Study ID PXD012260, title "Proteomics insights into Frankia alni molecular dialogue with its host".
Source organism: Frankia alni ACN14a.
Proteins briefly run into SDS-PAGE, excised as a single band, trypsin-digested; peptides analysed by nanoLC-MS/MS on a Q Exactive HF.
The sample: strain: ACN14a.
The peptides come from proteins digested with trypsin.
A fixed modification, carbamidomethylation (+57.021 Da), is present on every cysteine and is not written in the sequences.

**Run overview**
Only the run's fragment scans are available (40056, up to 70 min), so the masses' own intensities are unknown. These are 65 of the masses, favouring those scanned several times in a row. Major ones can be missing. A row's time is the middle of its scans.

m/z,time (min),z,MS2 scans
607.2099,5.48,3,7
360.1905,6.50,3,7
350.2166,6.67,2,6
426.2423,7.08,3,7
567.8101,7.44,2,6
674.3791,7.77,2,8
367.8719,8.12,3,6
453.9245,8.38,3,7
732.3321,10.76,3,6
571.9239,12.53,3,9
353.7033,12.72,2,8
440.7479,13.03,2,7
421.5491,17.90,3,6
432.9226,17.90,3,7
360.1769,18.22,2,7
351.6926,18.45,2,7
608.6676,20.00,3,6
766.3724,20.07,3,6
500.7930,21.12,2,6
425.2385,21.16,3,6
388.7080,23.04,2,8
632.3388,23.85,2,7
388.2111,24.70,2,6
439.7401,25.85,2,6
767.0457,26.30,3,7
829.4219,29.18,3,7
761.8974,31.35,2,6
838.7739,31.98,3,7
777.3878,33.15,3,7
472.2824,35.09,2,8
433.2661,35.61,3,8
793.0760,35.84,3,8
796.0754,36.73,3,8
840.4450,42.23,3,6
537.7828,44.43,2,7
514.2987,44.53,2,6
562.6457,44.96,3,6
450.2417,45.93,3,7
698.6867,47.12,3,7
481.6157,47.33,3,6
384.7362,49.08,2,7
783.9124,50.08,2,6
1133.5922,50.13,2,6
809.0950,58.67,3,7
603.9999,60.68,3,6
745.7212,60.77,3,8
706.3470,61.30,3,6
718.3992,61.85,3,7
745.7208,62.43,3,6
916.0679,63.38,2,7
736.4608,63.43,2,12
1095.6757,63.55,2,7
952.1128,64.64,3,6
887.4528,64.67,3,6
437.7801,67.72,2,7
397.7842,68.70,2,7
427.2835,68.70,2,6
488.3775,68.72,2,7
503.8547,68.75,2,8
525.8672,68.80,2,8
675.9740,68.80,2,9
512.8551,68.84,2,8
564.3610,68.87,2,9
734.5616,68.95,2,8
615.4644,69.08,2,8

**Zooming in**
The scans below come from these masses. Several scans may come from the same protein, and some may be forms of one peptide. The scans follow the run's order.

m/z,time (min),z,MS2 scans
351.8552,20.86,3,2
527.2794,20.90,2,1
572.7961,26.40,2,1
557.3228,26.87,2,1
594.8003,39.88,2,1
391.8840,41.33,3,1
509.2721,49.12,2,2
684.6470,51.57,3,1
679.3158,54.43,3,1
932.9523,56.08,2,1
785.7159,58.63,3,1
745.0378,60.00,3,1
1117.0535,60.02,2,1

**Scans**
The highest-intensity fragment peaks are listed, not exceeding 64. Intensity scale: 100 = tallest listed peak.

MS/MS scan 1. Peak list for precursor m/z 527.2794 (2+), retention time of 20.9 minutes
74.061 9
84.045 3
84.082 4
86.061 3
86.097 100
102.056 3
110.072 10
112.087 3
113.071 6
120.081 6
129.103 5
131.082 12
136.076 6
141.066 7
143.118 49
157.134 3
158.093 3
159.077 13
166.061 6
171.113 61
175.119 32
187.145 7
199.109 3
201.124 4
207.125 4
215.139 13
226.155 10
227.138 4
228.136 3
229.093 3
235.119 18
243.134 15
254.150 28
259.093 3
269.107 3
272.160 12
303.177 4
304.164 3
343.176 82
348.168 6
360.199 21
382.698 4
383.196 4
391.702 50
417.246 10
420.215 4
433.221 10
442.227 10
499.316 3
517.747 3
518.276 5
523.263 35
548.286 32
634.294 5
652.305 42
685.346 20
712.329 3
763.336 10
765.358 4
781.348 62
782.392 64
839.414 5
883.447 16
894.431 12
First choice: AVTPHMIER, probability 99%
From: Short chain dehydrogenase (FRAAL2457, Q0RMZ0)
Peaks accounted for: imm T at 74.061, imm E-18 at 84.045, imm L/I at 86.097, imm E at 102.056, imm H at 110.072, imm R-17 at 112.087, a2 at 143.118, y1-17 at 158.093, b2 at 171.113, y1 at 175.119, internal TP at 199.109, internal VT at 201.124, internal PH-28 at 207.125, internal IE-28 at 215.139, internal PH at 235.119, internal IE at 243.134, b3-18 at 254.150, internal HM at 269.107, b3 at 272.160, y2 at 304.164, y5^2 at 343.176, y6-18^2 at 382.698, y6^2 at 391.702, y3 at 417.246, y7-18^2 at 433.221, y7^2 at 442.227, prec-18^2 at 518.276, y4 at 548.286, y5 at 685.346, y6 at 782.392, y7 at 883.447
Further peaks fit a co-eluting peptide: GTIEEYGQR [z=2] - b2 at 159.077, y2 at 303.177, y3 at 360.199, y4 at 523.263, y5 at 652.305, y6 at 781.348, y7 at 894.431

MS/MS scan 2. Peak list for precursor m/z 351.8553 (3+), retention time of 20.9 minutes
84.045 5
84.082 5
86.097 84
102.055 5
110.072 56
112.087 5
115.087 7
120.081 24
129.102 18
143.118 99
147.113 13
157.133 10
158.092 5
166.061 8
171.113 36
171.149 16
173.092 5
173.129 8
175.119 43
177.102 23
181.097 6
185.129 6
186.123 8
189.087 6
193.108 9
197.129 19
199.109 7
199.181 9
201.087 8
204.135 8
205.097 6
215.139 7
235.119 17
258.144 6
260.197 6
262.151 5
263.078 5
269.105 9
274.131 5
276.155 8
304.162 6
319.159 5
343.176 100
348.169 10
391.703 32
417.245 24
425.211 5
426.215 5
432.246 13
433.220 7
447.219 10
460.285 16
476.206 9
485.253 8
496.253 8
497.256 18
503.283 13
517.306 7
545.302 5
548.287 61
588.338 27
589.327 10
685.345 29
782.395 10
The same neutral mass as scan 1, at another charge and at about the same time. Recurring here: that scan's y1, y2, y3, y4, y5, y5^2, y6 and y6^2.
First choice: AVTPHMIER, probability 99%
From: Short chain dehydrogenase (FRAAL2457, Q0RMZ0)
Peaks accounted for: imm E-18 at 84.045, imm L/I at 86.097, imm E at 102.055, imm H at 110.072, imm R-17 at 112.087, a2 at 143.118, y1-17 at 158.092, b2 at 171.113, y1 at 175.119, internal TP-18 at 181.097, internal TP at 199.109, internal PH at 235.119, internal HM at 269.105, y2 at 304.162, b6^2 at 319.159, y5^2 at 343.176, y6^2 at 391.703, y3 at 417.245, y7-18^2 at 433.220, y4 at 548.287, y5 at 685.345, y6 at 782.395

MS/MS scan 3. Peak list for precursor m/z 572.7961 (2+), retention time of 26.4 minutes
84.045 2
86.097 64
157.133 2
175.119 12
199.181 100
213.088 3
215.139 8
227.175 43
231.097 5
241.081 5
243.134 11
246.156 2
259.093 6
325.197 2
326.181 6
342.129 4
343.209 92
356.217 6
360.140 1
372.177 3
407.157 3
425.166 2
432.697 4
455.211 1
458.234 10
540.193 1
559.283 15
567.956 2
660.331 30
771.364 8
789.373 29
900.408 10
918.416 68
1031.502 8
First choice: LLEETTDPAR, probability 99%
From: Acireductone dioxygenase (mtnD, Q0RQV5)
Peaks accounted for: imm E-18 at 84.045, imm L/I at 86.097, y1 at 175.119, a2 at 199.181, internal DP at 213.088, internal LE-28 at 215.139, b2 at 227.175, internal ET at 231.097, internal EE-18 at 241.081, internal LE at 243.134, y2 at 246.156, internal EE at 259.093, y3-18 at 325.197, y3-17 at 326.181, internal EET-18 at 342.129, y3 at 343.209, b3 at 356.217, internal EET at 360.140, internal LEE at 372.177, y4 at 458.234, y5 at 559.283, y6 at 660.331, y7-18 at 771.364, y7 at 789.373, y8-18 at 900.408, y8 at 918.416, y9 at 1031.502

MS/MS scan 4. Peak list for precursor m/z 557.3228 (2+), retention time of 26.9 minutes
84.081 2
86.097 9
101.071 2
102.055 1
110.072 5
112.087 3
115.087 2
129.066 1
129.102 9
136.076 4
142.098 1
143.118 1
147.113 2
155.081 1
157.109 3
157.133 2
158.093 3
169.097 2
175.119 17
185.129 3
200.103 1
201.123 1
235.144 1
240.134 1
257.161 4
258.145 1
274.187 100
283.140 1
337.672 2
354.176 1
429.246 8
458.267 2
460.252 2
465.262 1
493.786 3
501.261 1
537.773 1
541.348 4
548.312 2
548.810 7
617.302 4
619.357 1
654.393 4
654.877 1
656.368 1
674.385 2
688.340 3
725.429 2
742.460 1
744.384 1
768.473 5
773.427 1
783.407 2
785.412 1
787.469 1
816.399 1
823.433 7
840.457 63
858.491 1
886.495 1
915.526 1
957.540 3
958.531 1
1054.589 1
First choice: RALAIEADVR, probability 99%
From: Short chain dehydrogenase (FRAAL2457, Q0RMZ0)
Peaks accounted for: imm L/I at 86.097, imm E at 102.055, imm R-17 at 112.087, y1-18 at 157.109, internal AL-28 at 157.133, y1-17 at 158.093, y1 at 175.119, internal AL at 185.129, y2-17 at 257.161, y2 at 274.187, y4 at 460.252, prec-18^2 at 548.312, prec-17^2 at 548.810, b6 at 654.393, b7 at 725.429, b8-17 at 823.433, b8 at 840.457, y8 at 886.495, y9 at 957.540

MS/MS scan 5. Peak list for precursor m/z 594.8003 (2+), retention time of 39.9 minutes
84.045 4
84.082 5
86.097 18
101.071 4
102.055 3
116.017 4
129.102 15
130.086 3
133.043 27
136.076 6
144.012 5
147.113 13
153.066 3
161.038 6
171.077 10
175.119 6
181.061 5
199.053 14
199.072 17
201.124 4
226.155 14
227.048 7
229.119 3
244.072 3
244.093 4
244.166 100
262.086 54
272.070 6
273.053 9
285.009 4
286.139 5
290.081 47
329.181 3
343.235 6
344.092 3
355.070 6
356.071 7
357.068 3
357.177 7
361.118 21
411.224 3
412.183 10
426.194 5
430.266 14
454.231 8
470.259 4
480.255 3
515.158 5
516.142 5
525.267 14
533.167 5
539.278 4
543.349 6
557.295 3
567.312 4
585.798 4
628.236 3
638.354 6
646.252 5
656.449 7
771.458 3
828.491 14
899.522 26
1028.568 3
First choice: CEAGDLISVPK, probability 99%
From: Acireductone dioxygenase (mtnD, Q0RQV5)
Peaks accounted for: imm E-18 at 84.045, imm K-17 at 84.082, imm L/I at 86.097, imm E at 102.055, y1-18 at 129.102, y1-17 at 130.086, a1 at 133.043, y1 at 147.113, internal IS at 201.124, y2-18 at 226.155, internal DL at 229.119, internal AGD at 244.093, y2 at 244.166, a2 at 262.086, b2-18 at 272.070, internal GDL at 286.139, b2 at 290.081, y3 at 343.235, internal AGDL at 357.177, b3 at 361.118, y4 at 430.266, b5-18 at 515.158, b5 at 533.167, y5 at 543.349, prec-18^2 at 585.798, b6-18 at 628.236, b6 at 646.252, y7 at 771.458, y8 at 828.491, y9 at 899.522, y10 at 1028.568

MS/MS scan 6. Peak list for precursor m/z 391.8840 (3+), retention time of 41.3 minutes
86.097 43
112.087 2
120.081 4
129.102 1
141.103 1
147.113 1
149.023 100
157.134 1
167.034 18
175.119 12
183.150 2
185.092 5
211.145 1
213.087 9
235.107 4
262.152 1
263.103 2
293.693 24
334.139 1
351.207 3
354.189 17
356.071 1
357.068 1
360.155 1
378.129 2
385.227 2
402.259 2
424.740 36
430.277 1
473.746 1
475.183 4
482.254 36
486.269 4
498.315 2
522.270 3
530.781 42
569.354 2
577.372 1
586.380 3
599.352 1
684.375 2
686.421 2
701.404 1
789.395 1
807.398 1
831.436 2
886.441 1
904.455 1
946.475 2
First choice: IPDFDALARR, probability 99%
From: Acireductone dioxygenase (mtnD, Q0RQV5)
Peaks accounted for: imm L/I at 86.097, imm R-17 at 112.087, imm F at 120.081, y1 at 175.119, a2 at 183.150, internal PD-28 at 185.092, b2 at 211.145, internal PD at 213.087, internal DF-28 at 235.107, internal DF at 263.103, y5^2 at 293.693, internal FDA at 334.139, y6^2 at 351.207, y9^3 at 354.189, internal PDF at 360.155, internal DFD at 378.129, y3-17 at 385.227, y3 at 402.259, y7^2 at 424.740, y8-17^2 at 473.746, internal PDFD at 475.183, y8^2 at 482.254, y4-17 at 498.315, y9-17^2 at 522.270, y9^2 at 530.781, y5-17 at 569.354, y5 at 586.380, y6-17 at 684.375, y6 at 701.404, y8-17 at 946.475

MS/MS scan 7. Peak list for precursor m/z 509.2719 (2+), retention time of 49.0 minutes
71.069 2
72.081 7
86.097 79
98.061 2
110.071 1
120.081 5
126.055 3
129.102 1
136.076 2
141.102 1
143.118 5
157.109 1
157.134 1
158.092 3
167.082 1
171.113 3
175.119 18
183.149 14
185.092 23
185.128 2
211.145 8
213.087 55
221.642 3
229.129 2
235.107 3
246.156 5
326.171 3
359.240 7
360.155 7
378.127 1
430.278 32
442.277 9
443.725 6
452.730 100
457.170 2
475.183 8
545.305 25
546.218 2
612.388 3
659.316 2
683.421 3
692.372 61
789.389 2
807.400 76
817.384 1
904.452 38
Relative to scan 6, this peptide measures about 156.10 Da lighter. Recurring here: that scan's b2 and y1. Moved by the same mass, divided by the ion's charge: scan 6's y3 to 246.156 (y2 here), y5 to 430.278 (y4 here), y6 to 545.305 (y5 here), y9^2 to 452.730 (y8^2 here).
First choice: IPDFDALAR, probability 99%
From: Acireductone dioxygenase (mtnD, Q0RQV5)
Peaks accounted for: imm L/I at 86.097, imm F at 120.081, y1-18 at 157.109, internal AL-28 at 157.134, y1-17 at 158.092, y1 at 175.119, a2 at 183.149, internal PD-28 at 185.092, internal AL at 185.128, b2 at 211.145, internal PD at 213.087, y2-17 at 229.129, y2 at 246.156, b3 at 326.171, y3 at 359.240, internal PDF at 360.155, internal DFD at 378.127, y4 at 430.278, y8-18^2 at 443.725, y8^2 at 452.730, internal PDFD at 475.183, y5 at 545.305, internal PDFDA at 546.218, y6 at 692.372, y7-18 at 789.389, y7 at 807.400, y8 at 904.452

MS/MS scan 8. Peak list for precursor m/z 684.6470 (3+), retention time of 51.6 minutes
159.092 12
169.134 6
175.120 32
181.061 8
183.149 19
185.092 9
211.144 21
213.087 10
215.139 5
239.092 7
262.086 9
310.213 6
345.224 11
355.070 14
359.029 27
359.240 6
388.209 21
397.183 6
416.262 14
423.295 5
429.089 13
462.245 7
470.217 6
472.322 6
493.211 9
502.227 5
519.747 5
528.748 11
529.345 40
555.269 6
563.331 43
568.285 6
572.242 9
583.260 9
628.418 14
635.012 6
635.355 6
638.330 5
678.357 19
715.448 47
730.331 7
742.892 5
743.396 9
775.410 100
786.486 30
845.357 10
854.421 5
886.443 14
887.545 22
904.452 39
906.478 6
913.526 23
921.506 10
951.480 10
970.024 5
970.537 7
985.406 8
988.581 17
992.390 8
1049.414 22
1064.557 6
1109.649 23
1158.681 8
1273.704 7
First choice: GTTHWFDM[Oxidation]GVEPDFAAVR, probability 99%
From: Acireductone dioxygenase (mtnD, Q0RQV5)
Peaks accounted for: imm W at 159.092, y1 at 175.120, y3 at 345.224, y7^2 at 388.209, b4 at 397.183, y4 at 416.262, internal PDFAA at 502.227, a5 at 555.269, y5 at 563.331, b5 at 583.260, y6 at 678.357, b6 at 730.331, y7 at 775.410, b7 at 845.357, y8-18 at 886.443, y8 at 904.452, b8 at 992.390, b9 at 1049.414
Further peaks fit a co-eluting peptide: IPPEKDVDGLTTASVGLLAR [z=3] - b2 at 211.144, y3 at 359.240, y4 at 472.322, y5 at 529.345, y6 at 628.418, y7 at 715.448, y8 at 786.486, b9 at 951.480, y10 at 988.581, b10 at 1064.557, y12 at 1158.681, y13 at 1273.704

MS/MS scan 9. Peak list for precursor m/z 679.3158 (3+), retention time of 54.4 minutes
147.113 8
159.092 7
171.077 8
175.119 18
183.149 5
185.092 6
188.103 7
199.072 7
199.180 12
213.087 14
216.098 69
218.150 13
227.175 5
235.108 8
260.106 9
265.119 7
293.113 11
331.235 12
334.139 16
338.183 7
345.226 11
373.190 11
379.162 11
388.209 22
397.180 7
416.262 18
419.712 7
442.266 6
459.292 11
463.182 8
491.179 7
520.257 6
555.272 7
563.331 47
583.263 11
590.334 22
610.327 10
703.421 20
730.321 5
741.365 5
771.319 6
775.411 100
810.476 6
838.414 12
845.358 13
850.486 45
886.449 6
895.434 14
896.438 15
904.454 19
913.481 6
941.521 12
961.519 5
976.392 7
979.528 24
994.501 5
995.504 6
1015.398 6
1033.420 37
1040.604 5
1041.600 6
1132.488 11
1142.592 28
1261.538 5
Compared with scan 8, the neutral mass is about 15.99 Da lighter. Shared peaks include that scan's b7, y1, y3, y4, y5, y7, y7^2 and y8. Shifted by that mass: that scan's b8 to 976.392, b9 to 1033.420.
First choice: GTTHWFDMGVEPDFAAVR, probability 99%
From: Acireductone dioxygenase (mtnD, Q0RQV5)
Peaks accounted for: imm W at 159.092, y1 at 175.119, internal DFA at 334.139, y3 at 345.226, y7^2 at 388.209, b4 at 397.180, y4 at 416.262, a5 at 555.272, y5 at 563.331, b5 at 583.263, y7 at 775.411, b7 at 845.358, y8-18 at 886.449, y8 at 904.454, b8 at 976.392, b9 at 1033.420, b10 at 1132.488, b11 at 1261.538
Further peaks fit a co-eluting peptide: LIDDSKVVAVVGPMFSGATK [z=3] - y1 at 147.113, b2 at 227.175, y7 at 741.365, y8 at 838.414, y9 at 895.434, y10 at 994.501, b10 at 1040.604

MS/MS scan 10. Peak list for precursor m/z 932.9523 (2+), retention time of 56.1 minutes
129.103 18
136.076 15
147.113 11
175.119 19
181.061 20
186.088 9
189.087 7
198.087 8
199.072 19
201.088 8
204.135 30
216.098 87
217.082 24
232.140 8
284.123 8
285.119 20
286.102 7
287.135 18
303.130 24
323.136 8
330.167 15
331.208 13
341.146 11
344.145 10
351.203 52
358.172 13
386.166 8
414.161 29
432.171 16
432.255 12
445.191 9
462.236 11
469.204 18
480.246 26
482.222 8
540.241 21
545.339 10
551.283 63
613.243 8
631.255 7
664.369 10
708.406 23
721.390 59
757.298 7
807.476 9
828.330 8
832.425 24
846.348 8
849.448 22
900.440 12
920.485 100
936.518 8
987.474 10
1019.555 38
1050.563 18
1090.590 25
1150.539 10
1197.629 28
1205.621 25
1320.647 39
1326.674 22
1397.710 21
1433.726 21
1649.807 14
First choice: SQSELDDAVAQGIAEFGK, probability 99%
From: Short chain dehydrogenase (FRAAL2457, Q0RMZ0)
Peaks accounted for: y1-18 at 129.103, y1 at 147.113, internal QG at 186.088, internal SE-28 at 189.087, b2-18 at 198.087, b2-17 at 199.072, internal AE at 201.088, y2 at 204.135, b2 at 216.098, internal SE at 217.082, b3-18 at 285.119, b3-17 at 286.102, b3 at 303.130, internal SEL at 330.167, internal LDD at 344.145, y3 at 351.203, b4-18 at 414.161, b4 at 432.171, internal SELD at 445.191, y4-18 at 462.236, y4 at 480.246, y5 at 551.283, y6 at 664.369, y7 at 721.390, b7-18 at 757.298, b8-18 at 828.330, y8-17 at 832.425, b8 at 846.348, y8 at 849.448, y9 at 920.485, y10 at 1019.555, y11 at 1090.590, y12 at 1205.621, y13 at 1320.647, y14 at 1433.726, y16 at 1649.807

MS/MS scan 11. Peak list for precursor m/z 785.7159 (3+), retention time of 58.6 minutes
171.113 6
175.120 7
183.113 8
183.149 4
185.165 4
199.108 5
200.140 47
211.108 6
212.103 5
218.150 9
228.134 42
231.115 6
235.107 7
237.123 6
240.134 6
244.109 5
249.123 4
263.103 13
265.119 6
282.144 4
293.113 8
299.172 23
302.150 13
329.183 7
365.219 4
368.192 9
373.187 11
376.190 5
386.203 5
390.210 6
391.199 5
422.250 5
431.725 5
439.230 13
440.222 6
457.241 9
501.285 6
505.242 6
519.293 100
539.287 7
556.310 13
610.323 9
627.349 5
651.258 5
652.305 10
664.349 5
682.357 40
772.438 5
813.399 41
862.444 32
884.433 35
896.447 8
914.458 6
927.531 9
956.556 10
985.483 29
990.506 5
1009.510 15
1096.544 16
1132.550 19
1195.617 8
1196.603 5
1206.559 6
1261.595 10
First choice: no peptide assigned

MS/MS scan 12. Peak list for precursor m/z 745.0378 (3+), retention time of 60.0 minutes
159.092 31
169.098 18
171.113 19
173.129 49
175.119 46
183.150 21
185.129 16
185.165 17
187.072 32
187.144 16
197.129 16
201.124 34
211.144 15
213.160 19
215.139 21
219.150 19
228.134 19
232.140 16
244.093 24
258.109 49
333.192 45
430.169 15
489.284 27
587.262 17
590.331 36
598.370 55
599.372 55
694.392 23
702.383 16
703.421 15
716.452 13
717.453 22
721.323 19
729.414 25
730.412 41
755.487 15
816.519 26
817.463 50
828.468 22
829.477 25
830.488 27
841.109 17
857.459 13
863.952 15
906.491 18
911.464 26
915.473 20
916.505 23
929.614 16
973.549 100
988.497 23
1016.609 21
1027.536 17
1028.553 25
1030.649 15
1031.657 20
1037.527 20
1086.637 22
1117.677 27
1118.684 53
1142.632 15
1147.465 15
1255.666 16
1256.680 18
First choice: LTEDQWDQMIGVNLTGVWK, probability 99%
From: Short chain dehydrogenase (FRAAL2457, Q0RMZ0)
Peaks accounted for: imm W at 159.092, a2 at 187.144, b2-18 at 197.129, b2 at 215.139, y2 at 333.192, y4 at 489.284, b5 at 587.262, y5 at 590.331, y6 at 703.421, y7 at 817.463, y9 at 973.549, y10 at 1086.637, b9 at 1147.465
Further peaks fit a co-eluting peptide: DIDRPFLMPIEDVFTITGR [z=3] - y1 at 175.119, y2 at 232.140, y6 at 694.392, b7 at 857.459, b8 at 988.497, y9 at 1037.527

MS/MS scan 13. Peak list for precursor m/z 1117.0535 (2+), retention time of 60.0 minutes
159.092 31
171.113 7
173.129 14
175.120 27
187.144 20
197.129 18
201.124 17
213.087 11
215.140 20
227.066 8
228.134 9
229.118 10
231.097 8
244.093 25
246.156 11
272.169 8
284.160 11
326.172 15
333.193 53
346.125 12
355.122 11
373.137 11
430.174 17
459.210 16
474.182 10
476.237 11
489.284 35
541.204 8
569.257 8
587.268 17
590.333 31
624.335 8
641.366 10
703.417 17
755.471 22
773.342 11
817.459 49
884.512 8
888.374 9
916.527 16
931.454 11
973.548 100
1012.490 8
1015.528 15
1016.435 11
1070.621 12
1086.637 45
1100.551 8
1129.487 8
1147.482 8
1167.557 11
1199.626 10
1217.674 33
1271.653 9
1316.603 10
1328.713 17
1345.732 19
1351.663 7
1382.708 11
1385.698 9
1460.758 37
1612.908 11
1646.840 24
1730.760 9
Same neutral mass as scan 12, at another charge and at about the same time. The peaks in common include scan 12's b9, y2, y4, y5, y6, y7, y9 and y10.
First choice: LTEDQWDQMIGVNLTGVWK, probability 99%
From: Short chain dehydrogenase (FRAAL2457, Q0RMZ0)
Peaks accounted for: imm W at 159.092, internal IG at 171.113, a2 at 187.144, b2-18 at 197.129, internal TE-18 at 213.087, b2 at 215.140, internal NL at 228.134, internal TE at 231.097, internal DQ at 244.093, b3-18 at 326.172, y2 at 333.193, internal TED at 346.125, internal EDQ at 373.137, internal DQW at 430.174, b4 at 459.210, internal TEDQ at 474.182, y4 at 489.284, b5-18 at 569.257, b5 at 587.268, y5 at 590.333, y6 at 703.417, b6 at 773.342, y7 at 817.459, b7 at 888.374, y8 at 916.527, y9 at 973.548, b8 at 1016.435, y10 at 1086.637, b9 at 1147.482, y11 at 1217.674, y12-17 at 1328.713, y12 at 1345.732, y13 at 1460.758, y14 at 1646.840

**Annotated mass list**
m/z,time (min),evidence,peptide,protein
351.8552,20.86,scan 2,AVTPHMIER,Short chain dehydrogenase (Q0RMZ0)
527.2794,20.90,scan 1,AVTPHMIER,Short chain dehydrogenase (Q0RMZ0)
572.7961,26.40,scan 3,LLEETTDPAR,mtnD
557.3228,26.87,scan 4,RALAIEADVR,Short chain dehydrogenase (Q0RMZ0)
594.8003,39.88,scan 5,CEAGDLISVPK,mtnD
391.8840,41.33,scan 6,IPDFDALARR,mtnD
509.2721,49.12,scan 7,IPDFDALAR,mtnD
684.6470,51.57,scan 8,GTTHWFDM[Oxidation]GVEPDFAAVR,mtnD
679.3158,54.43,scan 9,GTTHWFDMGVEPDFAAVR,mtnD
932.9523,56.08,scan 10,SQSELDDAVAQGIAEFGK,Short chain dehydrogenase (Q0RMZ0)
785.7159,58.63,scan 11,unlabelled,-
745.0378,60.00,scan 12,LTEDQWDQMIGVNLTGVWK,Short chain dehydrogenase (Q0RMZ0)
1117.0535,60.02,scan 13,LTEDQWDQMIGVNLTGVWK,Short chain dehydrogenase (Q0RMZ0)

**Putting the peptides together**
- Scans 1, 2, 4, 10, 12 and 13: 4 peptides of Short chain dehydrogenase (FRAAL2457, Q0RMZ0). These scans cover residues 76-103, 122-140 and 144-152 of its 292 residues.
- Scans 3, 5, 6, 7, 8 and 9: 5 peptides of Acireductone dioxygenase (mtnD, Q0RQV5). These scans cover residues 15-24, 132-160 and 181-190 of its 206 residues.